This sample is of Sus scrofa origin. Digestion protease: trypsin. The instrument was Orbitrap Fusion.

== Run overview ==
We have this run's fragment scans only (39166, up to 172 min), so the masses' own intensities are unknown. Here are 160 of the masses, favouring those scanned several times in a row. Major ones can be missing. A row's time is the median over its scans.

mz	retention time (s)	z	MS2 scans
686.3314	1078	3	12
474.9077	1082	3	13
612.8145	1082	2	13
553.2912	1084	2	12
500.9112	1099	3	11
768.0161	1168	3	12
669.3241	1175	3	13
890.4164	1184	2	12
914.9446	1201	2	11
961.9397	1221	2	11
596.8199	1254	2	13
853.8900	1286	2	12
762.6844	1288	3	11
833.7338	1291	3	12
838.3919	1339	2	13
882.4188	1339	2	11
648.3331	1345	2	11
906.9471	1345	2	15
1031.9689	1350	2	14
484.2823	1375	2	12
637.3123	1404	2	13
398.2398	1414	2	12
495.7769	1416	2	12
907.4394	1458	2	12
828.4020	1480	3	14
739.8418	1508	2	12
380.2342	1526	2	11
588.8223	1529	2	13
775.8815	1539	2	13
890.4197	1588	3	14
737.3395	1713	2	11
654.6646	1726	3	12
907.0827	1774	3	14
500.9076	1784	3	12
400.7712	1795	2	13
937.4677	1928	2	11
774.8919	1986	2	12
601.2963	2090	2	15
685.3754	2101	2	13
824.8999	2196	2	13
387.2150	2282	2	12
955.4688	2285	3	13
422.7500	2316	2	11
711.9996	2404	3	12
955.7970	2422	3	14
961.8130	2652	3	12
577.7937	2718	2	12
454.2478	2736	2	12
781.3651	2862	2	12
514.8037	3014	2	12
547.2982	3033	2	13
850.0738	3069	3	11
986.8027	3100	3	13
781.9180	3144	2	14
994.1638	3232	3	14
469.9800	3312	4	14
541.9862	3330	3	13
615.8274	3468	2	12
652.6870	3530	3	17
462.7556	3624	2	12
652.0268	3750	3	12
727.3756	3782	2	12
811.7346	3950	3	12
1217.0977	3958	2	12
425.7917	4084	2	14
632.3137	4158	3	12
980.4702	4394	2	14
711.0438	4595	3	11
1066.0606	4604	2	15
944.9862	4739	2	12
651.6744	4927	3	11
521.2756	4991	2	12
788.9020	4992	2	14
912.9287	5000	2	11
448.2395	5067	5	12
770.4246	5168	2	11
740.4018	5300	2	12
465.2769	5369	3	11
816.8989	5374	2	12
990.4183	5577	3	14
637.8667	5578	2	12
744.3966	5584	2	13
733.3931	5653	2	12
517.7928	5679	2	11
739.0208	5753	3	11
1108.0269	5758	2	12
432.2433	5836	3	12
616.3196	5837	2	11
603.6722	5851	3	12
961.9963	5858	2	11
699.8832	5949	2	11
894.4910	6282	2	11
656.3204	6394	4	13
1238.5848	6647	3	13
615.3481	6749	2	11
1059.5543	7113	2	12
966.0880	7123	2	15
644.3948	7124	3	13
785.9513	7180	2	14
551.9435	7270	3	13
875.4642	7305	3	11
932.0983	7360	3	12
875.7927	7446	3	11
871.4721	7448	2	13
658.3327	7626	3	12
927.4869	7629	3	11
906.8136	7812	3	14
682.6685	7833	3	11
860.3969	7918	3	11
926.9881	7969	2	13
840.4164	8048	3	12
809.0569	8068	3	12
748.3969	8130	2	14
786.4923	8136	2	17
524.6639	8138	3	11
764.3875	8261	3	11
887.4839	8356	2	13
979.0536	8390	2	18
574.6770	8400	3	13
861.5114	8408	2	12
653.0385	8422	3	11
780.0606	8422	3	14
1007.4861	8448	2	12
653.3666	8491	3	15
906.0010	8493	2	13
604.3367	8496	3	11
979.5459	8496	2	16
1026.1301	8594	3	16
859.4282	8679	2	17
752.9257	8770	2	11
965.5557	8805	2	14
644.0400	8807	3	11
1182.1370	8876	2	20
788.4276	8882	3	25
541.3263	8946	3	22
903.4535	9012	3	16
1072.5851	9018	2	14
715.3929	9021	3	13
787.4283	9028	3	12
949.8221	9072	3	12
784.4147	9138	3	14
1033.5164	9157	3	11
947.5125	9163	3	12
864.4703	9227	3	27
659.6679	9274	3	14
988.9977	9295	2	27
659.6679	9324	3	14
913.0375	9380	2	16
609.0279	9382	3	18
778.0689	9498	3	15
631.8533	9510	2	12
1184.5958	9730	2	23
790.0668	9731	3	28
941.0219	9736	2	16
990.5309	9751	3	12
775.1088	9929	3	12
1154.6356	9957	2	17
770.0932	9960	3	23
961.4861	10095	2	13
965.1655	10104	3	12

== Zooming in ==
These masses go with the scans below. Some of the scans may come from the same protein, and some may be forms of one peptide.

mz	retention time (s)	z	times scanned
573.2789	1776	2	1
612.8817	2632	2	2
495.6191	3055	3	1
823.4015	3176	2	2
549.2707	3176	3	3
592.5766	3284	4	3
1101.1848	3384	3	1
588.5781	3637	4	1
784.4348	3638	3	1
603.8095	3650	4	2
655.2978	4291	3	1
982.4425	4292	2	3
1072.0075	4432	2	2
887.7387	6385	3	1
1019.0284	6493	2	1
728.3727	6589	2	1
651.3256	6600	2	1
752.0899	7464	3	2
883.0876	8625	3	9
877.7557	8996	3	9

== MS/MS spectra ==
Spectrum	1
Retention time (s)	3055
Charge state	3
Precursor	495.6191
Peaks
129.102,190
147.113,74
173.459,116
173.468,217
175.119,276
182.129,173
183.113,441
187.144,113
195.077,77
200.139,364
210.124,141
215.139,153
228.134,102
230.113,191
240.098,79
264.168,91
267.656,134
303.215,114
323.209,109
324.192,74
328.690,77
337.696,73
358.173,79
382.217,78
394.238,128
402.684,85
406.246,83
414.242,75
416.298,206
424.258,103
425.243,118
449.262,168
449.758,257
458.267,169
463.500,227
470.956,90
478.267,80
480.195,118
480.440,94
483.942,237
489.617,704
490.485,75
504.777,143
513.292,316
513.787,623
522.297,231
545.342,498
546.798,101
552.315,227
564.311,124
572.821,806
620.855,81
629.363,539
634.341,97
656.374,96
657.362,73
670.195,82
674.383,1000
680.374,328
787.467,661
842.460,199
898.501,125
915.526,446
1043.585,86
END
Call: QVLTQQLEELKR [confident, 99%]
Peak assignments:
- y1, 175.119
- int(LT-CO), 187.144
- a2, 200.139
- b2-H2O, 210.124
- int(LT), 215.139
- b2, 228.134
- int(TQ), 230.113
- y4-H2O 2+, 264.168
- y2, 303.215
- b3-H2O, 323.209
- b3-NH3, 324.192
- y5-H2O 2+, 328.690
- y5 2+, 337.696
- int(TQQ), 358.173
- y9 3+, 382.217
- y6 2+, 394.238
- y3, 416.298
- b4-H2O, 424.258
- b4-NH3, 425.243
- y7-H2O 2+, 449.262
- y7-NH3 2+, 449.758
- y7 2+, 458.267
- precursor-H2O 3+, 489.617
- y8-H2O 2+, 513.292
- y8-NH3 2+, 513.787
- y8 2+, 522.297
- y4, 545.342
- b5-H2O, 552.315
- y9-NH3 2+, 564.311
- y9 2+, 572.821
- y10-NH3 2+, 620.855
- y10 2+, 629.363
- y5-H2O, 656.374
- y5-NH3, 657.362
- y5, 674.383
- b6-H2O, 680.374
- y6, 787.467
- y7-NH3, 898.501
- y7, 915.526
- y8, 1043.585

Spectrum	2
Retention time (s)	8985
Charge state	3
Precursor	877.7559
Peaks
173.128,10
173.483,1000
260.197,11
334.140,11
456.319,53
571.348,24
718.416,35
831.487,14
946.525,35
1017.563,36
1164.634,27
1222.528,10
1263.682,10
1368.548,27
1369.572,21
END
Call: TVGMVAGDEESYEVFADLFDPVIK [probable, 90%]
Peak assignments:
- a2, 173.128
- y2, 260.197
- int(FAD), 334.140
- y4, 456.319
- y5, 571.348
- y6, 718.416
- y7, 831.487
- y8, 946.525
- y9, 1017.563
- y10, 1164.634
- y11, 1263.682
- b13, 1368.548

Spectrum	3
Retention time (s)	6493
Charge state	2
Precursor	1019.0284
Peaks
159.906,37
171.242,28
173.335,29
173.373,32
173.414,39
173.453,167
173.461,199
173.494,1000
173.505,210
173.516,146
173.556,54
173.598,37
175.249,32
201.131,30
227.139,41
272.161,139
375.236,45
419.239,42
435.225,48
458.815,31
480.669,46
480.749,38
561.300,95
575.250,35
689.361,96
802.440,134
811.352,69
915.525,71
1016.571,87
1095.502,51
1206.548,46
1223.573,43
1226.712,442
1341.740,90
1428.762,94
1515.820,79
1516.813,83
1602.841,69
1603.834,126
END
Call: SALYSSSDPLTLLQADTVR [confident, 99%]
Peak assignments:
- b3, 272.161
- y3, 375.236
- b4, 435.225
- y5, 561.300
- y6, 689.361
- y7, 802.440
- b8, 811.352
- y8, 915.525
- y9, 1016.571
- y11, 1226.712
- y12, 1341.740
- y13, 1428.762
- y14, 1515.820
- y14 M+1, 1516.813
- y15, 1602.841
- y15 M+1, 1603.834

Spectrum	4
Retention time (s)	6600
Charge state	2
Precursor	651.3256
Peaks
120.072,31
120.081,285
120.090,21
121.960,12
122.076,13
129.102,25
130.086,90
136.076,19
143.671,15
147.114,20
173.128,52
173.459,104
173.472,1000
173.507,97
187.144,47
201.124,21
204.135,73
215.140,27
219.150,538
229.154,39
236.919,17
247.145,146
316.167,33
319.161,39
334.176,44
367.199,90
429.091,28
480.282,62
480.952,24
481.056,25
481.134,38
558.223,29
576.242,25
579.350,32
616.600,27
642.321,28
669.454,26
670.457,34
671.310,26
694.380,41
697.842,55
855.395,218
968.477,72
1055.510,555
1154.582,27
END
Call: FVSLC[Carboxymethyl]DVLYGK [confident, 99%]
Peak assignments:
- imm F, 120.081
- y1-H2O, 129.102
- y1-NH3, 130.086
- imm Y, 136.076
- y1, 147.114
- int(SL-CO), 173.128
- int(SL), 201.124
- y2, 204.135
- a2, 219.150
- b2, 247.145
- b3-H2O, 316.167
- b3, 334.176
- y3, 367.199
- y4, 480.282
- y5, 579.350
- precursor-H2O 2+, 642.321
- y6, 694.380
- y7, 855.395
- y8, 968.477
- y9, 1055.510
- y10, 1154.582

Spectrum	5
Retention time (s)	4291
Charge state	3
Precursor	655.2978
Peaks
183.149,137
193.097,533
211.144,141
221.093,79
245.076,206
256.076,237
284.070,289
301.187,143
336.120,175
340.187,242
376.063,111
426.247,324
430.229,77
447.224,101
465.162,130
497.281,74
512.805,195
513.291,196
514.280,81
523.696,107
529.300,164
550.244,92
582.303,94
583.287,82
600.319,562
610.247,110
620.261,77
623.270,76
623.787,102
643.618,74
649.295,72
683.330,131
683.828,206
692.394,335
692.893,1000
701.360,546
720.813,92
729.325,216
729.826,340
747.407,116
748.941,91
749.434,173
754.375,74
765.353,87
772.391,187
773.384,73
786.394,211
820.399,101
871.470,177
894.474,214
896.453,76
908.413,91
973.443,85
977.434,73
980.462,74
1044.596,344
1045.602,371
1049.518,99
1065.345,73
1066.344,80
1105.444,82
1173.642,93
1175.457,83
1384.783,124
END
Call: IGFEWNEDGGSATSSPGPR [probable, 90%]
Peak assignments:
- y4, 426.247
- b4, 447.224
- y6-H2O, 582.303
- y6-NH3, 583.287
- y6, 600.319
- precursor-H2O 3+, 649.295
- y7, 701.360
- b6-H2O, 729.325
- y8-H2O, 754.375
- y8, 772.391
- b10, 1105.444
- b11-NH3, 1175.457

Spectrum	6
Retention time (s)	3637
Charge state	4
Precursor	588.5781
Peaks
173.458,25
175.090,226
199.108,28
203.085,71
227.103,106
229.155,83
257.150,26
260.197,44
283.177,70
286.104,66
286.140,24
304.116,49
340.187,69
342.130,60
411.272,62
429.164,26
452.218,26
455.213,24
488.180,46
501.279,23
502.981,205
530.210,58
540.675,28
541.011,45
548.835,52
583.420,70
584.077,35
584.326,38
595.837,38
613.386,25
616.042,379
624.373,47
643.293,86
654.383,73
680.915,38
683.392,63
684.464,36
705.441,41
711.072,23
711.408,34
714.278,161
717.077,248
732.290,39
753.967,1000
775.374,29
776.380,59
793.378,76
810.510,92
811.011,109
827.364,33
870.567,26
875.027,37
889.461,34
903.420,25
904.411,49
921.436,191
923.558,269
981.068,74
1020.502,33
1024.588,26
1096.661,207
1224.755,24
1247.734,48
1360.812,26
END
Call: AMTSDPEIPGKKPESVTPLILK [confident, 99%]
Peak assignments:
- a2, 175.090
- int(TP), 199.108
- b2, 203.085
- int(PE), 227.103
- y2, 260.197
- int(PGK), 283.177
- int(TSD-H2O), 286.104
- int(TSD), 304.116
- int(PEI), 340.187
- int(DPE), 342.130
- int(PGKK), 411.272
- int(SDPE), 429.164
- int(DPEI), 455.213
- b5-H2O, 488.180
- y14 3+, 502.981
- y15 3+, 540.675
- y15 3+ M+1, 541.011
- y10 2+, 548.835
- y5, 583.420
- precursor-H2O 4+, 584.077
- precursor-NH3 4+, 584.326
- y17 3+, 616.042
- y18 3+, 654.383
- y19 3+, 683.392
- y6, 684.464
- y13 2+, 705.441
- b7-H2O, 714.278
- y20 3+, 717.077
- b7, 732.290
- y14 2+, 753.967
- y15 2+, 810.510
- y15 2+ M+1, 811.011
- b8-H2O, 827.364
- y8, 870.567
- y16 2+, 875.027
- y17 2+, 923.558
- y18 2+, 981.068
- y19 2+, 1024.588
- y10, 1096.661
- y11, 1224.755

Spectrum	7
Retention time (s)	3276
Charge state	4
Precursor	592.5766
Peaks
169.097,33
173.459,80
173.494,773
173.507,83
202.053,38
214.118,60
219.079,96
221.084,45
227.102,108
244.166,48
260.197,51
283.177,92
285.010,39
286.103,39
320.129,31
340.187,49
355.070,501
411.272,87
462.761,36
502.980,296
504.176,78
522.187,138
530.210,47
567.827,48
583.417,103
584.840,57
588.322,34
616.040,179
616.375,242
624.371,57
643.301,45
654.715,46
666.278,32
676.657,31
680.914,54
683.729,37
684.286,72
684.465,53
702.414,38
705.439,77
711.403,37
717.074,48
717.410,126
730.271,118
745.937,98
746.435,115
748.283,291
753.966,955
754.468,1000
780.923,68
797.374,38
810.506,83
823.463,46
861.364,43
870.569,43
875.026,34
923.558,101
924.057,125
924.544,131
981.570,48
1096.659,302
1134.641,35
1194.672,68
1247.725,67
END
Relative to scan 6, the neutral mass is about 15.99 Da heavier. The peaks in common include that scan's y13 2+, y14 2+, y14 3+, y15 2+, y16 2+, y17 2+, y17 3+ and y20 3+. Moved by the same mass: scan 6's b2 to 219.079, b7 to 748.283.
Call: AM[Oxidation]TSDPEIPGKKPESVTPLILK [confident, 99%]
Peak assignments:
- b2, 219.079
- y2, 260.197
- int(PGK), 283.177
- b3, 320.129
- int(PEI), 340.187
- int(PGKK), 411.272
- y14 3+, 502.980
- b5-H2O, 504.176
- b5, 522.187
- y5, 583.417
- precursor-NH3 4+, 588.322
- y17 3+, 616.040
- y17 3+ M+1, 616.375
- b7-CH4SO, 684.286
- y6, 684.465
- y13 2+, 705.439
- y20 3+, 717.074
- b7-H2O, 730.271
- b7, 748.283
- y14 2+, 753.966
- y14 2+ M+1, 754.468
- y15 2+, 810.506
- b8, 861.364
- y8, 870.569
- y16 2+, 875.026
- y17 2+, 923.558
- y17 2+ M+1, 924.057
- y10, 1096.659

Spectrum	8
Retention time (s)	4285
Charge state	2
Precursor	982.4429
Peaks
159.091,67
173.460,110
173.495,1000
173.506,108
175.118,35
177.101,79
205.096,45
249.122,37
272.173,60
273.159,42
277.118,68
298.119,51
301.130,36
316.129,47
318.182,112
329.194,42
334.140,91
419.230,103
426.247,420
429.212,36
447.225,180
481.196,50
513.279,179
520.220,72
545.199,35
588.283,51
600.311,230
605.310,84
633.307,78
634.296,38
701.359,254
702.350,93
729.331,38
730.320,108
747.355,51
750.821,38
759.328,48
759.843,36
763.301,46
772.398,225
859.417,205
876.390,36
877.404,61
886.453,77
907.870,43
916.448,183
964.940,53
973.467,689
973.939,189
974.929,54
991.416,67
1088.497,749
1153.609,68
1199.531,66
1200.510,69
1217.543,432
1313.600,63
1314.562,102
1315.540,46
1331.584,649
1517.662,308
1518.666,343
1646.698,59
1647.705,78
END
Same neutral mass as scan 5, at another charge and at about the same time. The peaks in common include scan 5's b4, y4, y6, y7 and y8.
Call: IGFEWNEDGGSATSSPGPR [confident, 99%]
Peak assignments:
- imm W, 159.091
- y1, 175.118
- int(GF-CO), 177.101
- int(GF), 205.096
- int(FE-CO), 249.122
- y2, 272.173
- int(FE), 277.118
- int(EW-H2O), 298.119
- int(WN), 301.130
- int(EW), 316.129
- b3, 318.182
- y3, 329.194
- int(GFE), 334.140
- a4, 419.230
- y4, 426.247
- b4-H2O, 429.212
- b4, 447.225
- y5, 513.279
- int(GFEW), 520.220
- int(WNED), 545.199
- y6, 600.311
- a5, 605.310
- b5, 633.307
- y7, 701.359
- b6-H2O, 729.331
- b6-NH3, 730.320
- y15-NH3 2+, 750.821
- y8, 772.398
- b7, 876.390
- y10, 916.448
- y11, 973.467
- precursor-NH3 2+, 973.939
- b8, 991.416
- y12, 1088.497
- y13-H2O, 1199.531
- y13-NH3, 1200.510
- y13, 1217.543
- y14-NH3, 1314.562
- y14, 1331.584
- y15, 1517.662
- y15 M+1, 1518.666
- y16, 1646.698
- y16 M+1, 1647.705

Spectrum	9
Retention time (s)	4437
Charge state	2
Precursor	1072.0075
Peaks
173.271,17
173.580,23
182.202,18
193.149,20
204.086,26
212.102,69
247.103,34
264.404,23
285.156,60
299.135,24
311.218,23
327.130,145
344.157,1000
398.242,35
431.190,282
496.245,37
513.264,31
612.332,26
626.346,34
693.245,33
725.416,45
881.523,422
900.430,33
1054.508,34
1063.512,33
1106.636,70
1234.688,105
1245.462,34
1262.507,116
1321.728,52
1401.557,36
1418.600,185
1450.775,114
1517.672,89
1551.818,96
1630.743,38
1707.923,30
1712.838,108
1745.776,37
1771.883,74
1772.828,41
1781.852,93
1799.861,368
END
Call: GLNLDIVRPQQSETC[Carboxymethyl]SPGGN [confident, 99%]
Peak assignments:
- int(PGG), 212.102
- y3, 247.103
- b3, 285.156
- int(SPGG), 299.135
- y4-NH3, 327.130
- y4, 344.157
- b4, 398.242
- y5, 431.190
- b5-NH3, 496.245
- b5, 513.264
- b6, 626.346
- y7, 693.245
- b7, 725.416
- b8, 881.523
- b16 2+, 900.430
- precursor-NH3 2+, 1063.512
- b10, 1106.636
- b11, 1234.688
- y12-NH3, 1245.462
- y12, 1262.507
- b12, 1321.728
- y13-NH3, 1401.557
- y13, 1418.600
- b13, 1450.775
- y14, 1517.672
- b14, 1551.818
- y15, 1630.743
- b15, 1712.838
- y16, 1745.776
- b16-H2O, 1781.852
- b16, 1799.861

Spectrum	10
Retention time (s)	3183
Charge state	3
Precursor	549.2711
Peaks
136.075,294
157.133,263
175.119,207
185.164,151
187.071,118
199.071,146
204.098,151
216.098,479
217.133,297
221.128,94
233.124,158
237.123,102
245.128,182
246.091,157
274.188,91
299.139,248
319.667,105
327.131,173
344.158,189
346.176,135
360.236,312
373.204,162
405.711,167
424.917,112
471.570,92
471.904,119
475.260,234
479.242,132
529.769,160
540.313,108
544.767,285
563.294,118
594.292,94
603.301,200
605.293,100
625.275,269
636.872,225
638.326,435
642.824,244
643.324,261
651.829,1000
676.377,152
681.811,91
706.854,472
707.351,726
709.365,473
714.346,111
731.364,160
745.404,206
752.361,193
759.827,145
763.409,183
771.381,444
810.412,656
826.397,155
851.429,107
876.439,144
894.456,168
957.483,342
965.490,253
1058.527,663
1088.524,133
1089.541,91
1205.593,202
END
Call: TNQPFTFTAYDGKR [confident, 99%]
Peak assignments:
- imm Y, 136.075
- y1, 175.119
- b2-NH3, 199.071
- b2, 216.098
- int(PF-CO), 217.133
- int(PF), 245.128
- y5 2+, 319.667
- b3-NH3, 327.131
- b3, 344.158
- y6-H2O 2+, 346.176
- y3, 360.236
- y7 2+, 405.711
- y4, 475.260
- y8 2+, 479.242
- y9 2+, 529.769
- y10-H2O 2+, 594.292
- y10 2+, 603.301
- y5, 638.326
- y11-H2O 2+, 642.824
- y11-NH3 2+, 643.324
- y11 2+, 651.829
- y12-H2O 2+, 706.854
- y12-NH3 2+, 707.351
- y6, 709.365
- y7, 810.412
- y8, 957.483
- y9, 1058.527
- y10, 1205.593

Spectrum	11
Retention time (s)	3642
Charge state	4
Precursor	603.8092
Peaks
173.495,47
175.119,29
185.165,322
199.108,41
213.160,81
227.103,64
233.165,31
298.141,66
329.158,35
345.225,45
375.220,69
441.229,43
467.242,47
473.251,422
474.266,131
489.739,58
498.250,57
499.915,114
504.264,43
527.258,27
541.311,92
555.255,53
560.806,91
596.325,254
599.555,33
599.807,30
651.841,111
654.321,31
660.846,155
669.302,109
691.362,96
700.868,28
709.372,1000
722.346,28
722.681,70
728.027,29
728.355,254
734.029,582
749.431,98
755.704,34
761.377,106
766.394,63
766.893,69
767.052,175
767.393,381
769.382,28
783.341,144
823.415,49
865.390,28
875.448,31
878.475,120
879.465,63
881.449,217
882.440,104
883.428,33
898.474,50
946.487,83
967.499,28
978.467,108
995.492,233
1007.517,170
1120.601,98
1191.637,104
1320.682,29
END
Call: LVGRDPENNPEALEEFKEVAR [confident, 99%]
Peak assignments:
- y1, 175.119
- a2, 185.165
- int(PE-CO), 199.108
- b2, 213.160
- int(PE), 227.103
- int(PEA), 298.141
- int(GRD), 329.158
- y3, 345.225
- y6 2+, 375.220
- b8 2+, 441.229
- y12 3+, 473.251
- y4, 474.266
- b9-NH3 2+, 489.739
- b9 2+, 498.250
- y8 2+, 504.264
- b5, 541.311
- y9 2+, 560.806
- y10 2+, 596.325
- precursor-NH3 4+, 599.555
- precursor-NH3 4+ M+1, 599.807
- y11-H2O 2+, 651.841
- y11 2+, 660.846
- y12 2+, 709.372
- y19 3+, 734.029
- y6, 749.431
- y13 2+, 766.394
- y13 2+ M+1, 766.893
- y20 3+, 767.052
- y20 3+ M+1, 767.393
- y14 2+, 823.415
- y7, 878.475
- b8, 881.449
- a9, 967.499
- b9-NH3, 978.467
- b9, 995.492
- y8, 1007.517
- y9, 1120.601
- y10, 1191.637
- y11, 1320.682

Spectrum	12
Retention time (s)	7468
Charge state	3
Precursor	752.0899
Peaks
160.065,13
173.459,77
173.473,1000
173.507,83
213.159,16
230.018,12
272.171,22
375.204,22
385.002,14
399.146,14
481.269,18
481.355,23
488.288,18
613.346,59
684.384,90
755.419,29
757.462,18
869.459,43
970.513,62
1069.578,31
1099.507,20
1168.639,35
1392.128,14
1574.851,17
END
Call: VFQLLGVDTLVVTNAAGGLNPR [confident, 99%]
Peak assignments:
- y2, 272.171
- b3, 375.204
- b4, 488.288
- y6, 613.346
- y7, 684.384
- y8, 755.419
- b7, 757.462
- y9, 869.459
- y10, 970.513
- y11, 1069.578
- y12, 1168.639

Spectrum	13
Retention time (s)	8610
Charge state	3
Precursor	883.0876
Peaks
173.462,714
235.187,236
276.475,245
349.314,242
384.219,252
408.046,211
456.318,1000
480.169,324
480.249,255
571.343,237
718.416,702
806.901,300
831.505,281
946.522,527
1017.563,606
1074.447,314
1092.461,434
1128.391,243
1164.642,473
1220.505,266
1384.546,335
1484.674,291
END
Relative to scan 2, the neutral mass is about 16.00 Da heavier. Shared peaks include scan 2's y4, y5, y6, y7, y8, y9 and y10. Moved by the same mass: that scan's b13 to 1384.546.
Call: TVGM[Oxidation]VAGDEESYEVFADLFDPVIK [probable, 90%]
Peak assignments:
- y4, 456.318
- y5, 571.343
- y6, 718.416
- y7, 831.505
- y8, 946.522
- y9, 1017.563
- b11-H2O, 1074.447
- b11, 1092.461
- y10, 1164.642
- b13, 1384.546

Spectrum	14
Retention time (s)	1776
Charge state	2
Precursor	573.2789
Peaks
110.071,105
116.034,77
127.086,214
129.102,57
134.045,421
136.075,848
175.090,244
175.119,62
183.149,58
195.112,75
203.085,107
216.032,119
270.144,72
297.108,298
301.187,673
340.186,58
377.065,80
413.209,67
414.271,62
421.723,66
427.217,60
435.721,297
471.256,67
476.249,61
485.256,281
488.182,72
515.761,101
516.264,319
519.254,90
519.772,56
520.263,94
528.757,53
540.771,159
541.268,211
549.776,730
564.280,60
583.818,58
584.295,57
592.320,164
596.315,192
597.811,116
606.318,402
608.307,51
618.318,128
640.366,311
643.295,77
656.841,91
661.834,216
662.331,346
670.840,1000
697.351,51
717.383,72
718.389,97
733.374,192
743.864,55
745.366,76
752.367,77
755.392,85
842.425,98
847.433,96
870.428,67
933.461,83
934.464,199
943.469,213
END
Call: AMTSDPEIPGK [confident, 99%]
Peak assignments:
- y1-H2O, 129.102
- a2, 175.090
- b2, 203.085
- y3, 301.187
- y4, 414.271
- b5-H2O, 488.182
- y10-H2O 2+, 528.757
- y6, 640.366
- y7, 755.392
- y8, 842.425
- y9, 943.469

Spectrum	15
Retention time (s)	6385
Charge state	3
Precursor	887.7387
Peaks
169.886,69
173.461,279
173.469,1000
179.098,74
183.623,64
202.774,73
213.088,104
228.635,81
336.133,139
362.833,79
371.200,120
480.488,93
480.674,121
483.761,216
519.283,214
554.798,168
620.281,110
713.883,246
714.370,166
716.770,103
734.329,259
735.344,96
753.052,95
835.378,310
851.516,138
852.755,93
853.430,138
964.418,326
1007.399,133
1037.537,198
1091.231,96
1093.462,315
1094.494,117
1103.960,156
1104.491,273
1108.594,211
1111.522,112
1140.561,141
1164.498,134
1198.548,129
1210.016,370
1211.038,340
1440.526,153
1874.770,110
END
Call: DWRPALNLAALDC[Carboxymethyl]AEETNNAVC[Carboxymethyl]R [confident, 99%]
Peak assignments:
- y2, 336.133
- b8 2+, 483.761
- b9 2+, 519.283
- b10 2+, 554.798
- y5, 620.281
- y6, 734.329
- y7, 835.378
- b7, 853.430
- y8, 964.418
- b9, 1037.537
- y9, 1093.462
- b10, 1108.594
- y10, 1164.498
- y12, 1440.526

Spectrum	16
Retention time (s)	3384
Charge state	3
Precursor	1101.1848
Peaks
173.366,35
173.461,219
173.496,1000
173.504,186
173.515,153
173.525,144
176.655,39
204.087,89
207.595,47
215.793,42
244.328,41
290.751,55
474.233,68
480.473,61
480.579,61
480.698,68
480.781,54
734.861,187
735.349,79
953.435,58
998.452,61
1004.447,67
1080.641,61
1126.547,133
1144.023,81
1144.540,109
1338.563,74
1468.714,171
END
Call: no reliable match

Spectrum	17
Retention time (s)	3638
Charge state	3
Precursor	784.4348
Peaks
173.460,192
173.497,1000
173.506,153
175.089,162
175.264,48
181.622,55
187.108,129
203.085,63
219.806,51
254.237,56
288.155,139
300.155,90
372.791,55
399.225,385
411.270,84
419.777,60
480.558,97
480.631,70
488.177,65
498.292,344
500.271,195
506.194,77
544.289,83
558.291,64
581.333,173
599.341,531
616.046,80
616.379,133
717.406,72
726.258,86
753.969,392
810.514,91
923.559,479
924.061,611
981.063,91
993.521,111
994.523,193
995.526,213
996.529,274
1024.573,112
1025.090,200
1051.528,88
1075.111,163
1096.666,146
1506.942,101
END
The same neutral mass as scan 6, at another charge and at about the same time. Shared peaks include that scan's b2, y10, y14 2+, y15 2+, y17 2+ and y18 2+.
Call: AMTSDPEIPGKKPESVTPLILK [probable, 90%]
Peak assignments:
- a2, 175.089
- b2, 203.085
- int(SVT), 288.155
- int(PGKK), 411.270
- b5-H2O, 488.177
- b5, 506.194
- y14 2+, 753.969
- y15 2+, 810.514
- y17 2+, 923.559
- y17 2+ M+1, 924.061
- y18 2+, 981.063
- y20 2+, 1075.111
- y10, 1096.666
- y14, 1506.942

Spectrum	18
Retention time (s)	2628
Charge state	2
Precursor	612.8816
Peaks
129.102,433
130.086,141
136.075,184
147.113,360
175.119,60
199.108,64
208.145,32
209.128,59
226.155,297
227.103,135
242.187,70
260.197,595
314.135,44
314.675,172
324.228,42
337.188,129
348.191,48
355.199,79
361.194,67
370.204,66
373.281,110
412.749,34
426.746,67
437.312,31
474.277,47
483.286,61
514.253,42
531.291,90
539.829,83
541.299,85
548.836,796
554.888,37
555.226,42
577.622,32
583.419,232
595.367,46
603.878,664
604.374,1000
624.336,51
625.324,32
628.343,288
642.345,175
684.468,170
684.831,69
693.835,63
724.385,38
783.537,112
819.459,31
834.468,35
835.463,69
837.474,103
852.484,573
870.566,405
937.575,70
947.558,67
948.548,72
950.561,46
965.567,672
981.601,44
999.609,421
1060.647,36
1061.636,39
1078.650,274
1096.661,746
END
Compared with scan 6, this peptide measures about 1126.53 Da lighter. Shared peaks include scan 6's y2, y5, y6, y8, y10 and y10 2+.
Call: KPESVTPLILK [confident, 99%]
Peak assignments:
- y1-H2O, 129.102
- y1-NH3, 130.086
- y1, 147.113
- int(TP), 199.108
- b2-H2O, 208.145
- b2-NH3, 209.128
- b2, 226.155
- int(PE), 227.103
- y2-H2O, 242.187
- y2, 260.197
- int(PES), 314.135
- int(PLI), 324.228
- b3-H2O, 337.188
- b3, 355.199
- b7-H2O 2+, 361.194
- b7 2+, 370.204
- y3, 373.281
- b8 2+, 426.746
- int(PLIL), 437.312
- b9-H2O 2+, 474.277
- b9 2+, 483.286
- int(PESVT), 514.253
- b10 2+, 539.829
- b5, 541.299
- y10 2+, 548.836
- y5, 583.419
- precursor-H2O 2+, 603.878
- precursor-NH3 2+, 604.374
- b6-H2O, 624.336
- b6-NH3, 625.324
- b6, 642.345
- y6, 684.468
- y7, 783.537
- b8-H2O, 834.468
- b8-NH3, 835.463
- b8, 852.484
- y8, 870.566
- a9, 937.575
- b9-H2O, 947.558
- b9-NH3, 948.548
- b9, 965.567
- y9-H2O, 981.601
- y9, 999.609
- b10-H2O, 1060.647
- b10, 1078.650
- y10, 1096.661

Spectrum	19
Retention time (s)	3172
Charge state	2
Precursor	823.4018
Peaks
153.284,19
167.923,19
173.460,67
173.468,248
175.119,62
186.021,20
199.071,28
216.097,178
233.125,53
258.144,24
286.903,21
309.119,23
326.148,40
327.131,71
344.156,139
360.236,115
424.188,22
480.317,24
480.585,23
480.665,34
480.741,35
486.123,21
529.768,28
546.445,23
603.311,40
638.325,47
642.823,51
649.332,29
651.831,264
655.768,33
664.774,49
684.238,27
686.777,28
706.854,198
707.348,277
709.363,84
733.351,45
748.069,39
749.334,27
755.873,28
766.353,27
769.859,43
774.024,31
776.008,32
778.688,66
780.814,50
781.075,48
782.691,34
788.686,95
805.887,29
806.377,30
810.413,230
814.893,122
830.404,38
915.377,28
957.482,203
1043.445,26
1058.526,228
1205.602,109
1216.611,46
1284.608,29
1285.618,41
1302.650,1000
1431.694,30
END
Same neutral mass as scan 10, in a different charge state and at about the same time. Recurring here: scan 10's y6, y7, y8, y9, y9 2+, y10, y10 2+ and y11 2+.
Call: TNQPFTFTAYDGKR [confident, 99%]
Peak assignments:
- y1, 175.119
- b2-NH3, 199.071
- b2, 216.097
- b3-H2O, 326.148
- b3-NH3, 327.131
- b3, 344.156
- y3, 360.236
- b4-NH3, 424.188
- y9 2+, 529.768
- y10 2+, 603.311
- y5, 638.325
- y11-H2O 2+, 642.823
- y11 2+, 651.831
- y12-H2O 2+, 706.854
- y12-NH3 2+, 707.348
- y6, 709.363
- y7, 810.413
- precursor-NH3 2+, 814.893
- y8, 957.482
- y9, 1058.526
- y10, 1205.602
- y11-NH3, 1285.618
- y11, 1302.650

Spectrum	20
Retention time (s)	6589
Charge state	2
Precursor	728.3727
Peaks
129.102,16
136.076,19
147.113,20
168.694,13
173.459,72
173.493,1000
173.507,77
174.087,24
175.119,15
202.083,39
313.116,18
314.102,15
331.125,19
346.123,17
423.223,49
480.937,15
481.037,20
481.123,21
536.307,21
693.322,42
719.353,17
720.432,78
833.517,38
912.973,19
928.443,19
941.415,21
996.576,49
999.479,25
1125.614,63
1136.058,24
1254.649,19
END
Call: NSEEYLALIFEK [confident, 99%]
Peak assignments:
- y1-H2O, 129.102
- imm Y, 136.076
- y1, 147.113
- a2, 174.087
- b2, 202.083
- b3-H2O, 313.116
- b3-NH3, 314.102
- b3, 331.125
- int(SEE), 346.123
- y3, 423.223
- y4, 536.307
- y6, 720.432
- y7, 833.517
- y8, 996.576
- y9, 1125.614

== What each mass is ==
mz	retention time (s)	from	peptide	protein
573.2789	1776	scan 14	AMTSDPEIPGK	LCN1
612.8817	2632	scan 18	KPESVTPLILK	LCN1
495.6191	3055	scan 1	QVLTQQLEELKR	Myosin heavy chain 13 (A0A8D2C2N1)
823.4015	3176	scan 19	TNQPFTFTAYDGKR	LCN1
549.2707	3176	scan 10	TNQPFTFTAYDGKR	LCN1
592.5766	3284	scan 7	AM[Oxidation]TSDPEIPGKKPESVTPLILK	LCN1
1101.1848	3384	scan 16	not assigned	-
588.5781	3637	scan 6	AMTSDPEIPGKKPESVTPLILK	LCN1
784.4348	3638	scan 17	AMTSDPEIPGKKPESVTPLILK	LCN1
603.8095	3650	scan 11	LVGRDPENNPEALEEFKEVAR	LCN1
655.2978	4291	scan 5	IGFEWNEDGGSATSSPGPR	Serpin family F member 1 (A0A8D1K1R0)
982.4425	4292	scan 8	IGFEWNEDGGSATSSPGPR	Serpin family F member 1 (A0A8D1K1R0)
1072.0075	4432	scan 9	GLNLDIVRPQQSETC[Carboxymethyl]SPGGN	a variant or close relative of LCN1
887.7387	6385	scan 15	DWRPALNLAALDC[Carboxymethyl]AEETNNAVC[Carboxymethyl]R	Sulfhydryl oxidase (A0A8D0YZU2)
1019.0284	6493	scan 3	SALYSSSDPLTLLQADTVR	Sulfhydryl oxidase (A0A8D0YZU2)
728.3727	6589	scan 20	NSEEYLALIFEK	Sulfhydryl oxidase (A0A8D0YZU2)
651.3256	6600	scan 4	FVSLC[Carboxymethyl]DVLYGK	ADP-ribosyl cyclase/cyclic ADP-ribose hydrolase (A0A8D0U5Z8)
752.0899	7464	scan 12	VFQLLGVDTLVVTNAAGGLNPR	PNP
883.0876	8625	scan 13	TVGM[Oxidation]VAGDEESYEVFADLFDPVIK	CKMT2
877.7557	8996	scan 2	TVGMVAGDEESYEVFADLFDPVIK	CKMT2

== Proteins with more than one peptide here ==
- Scans 3, 15 and 20: 3 peptides of Sulfhydryl oxidase (A0A8D0YZU2). These scans cover residues 165-183, 221-243 and 315-326 of its 874 residues.
- Scans 6, 7, 9, 10, 11, 14, 17, 18 and 19: 6 peptides of Lipocalin-1 (LCN1, P53715) or of its close relatives.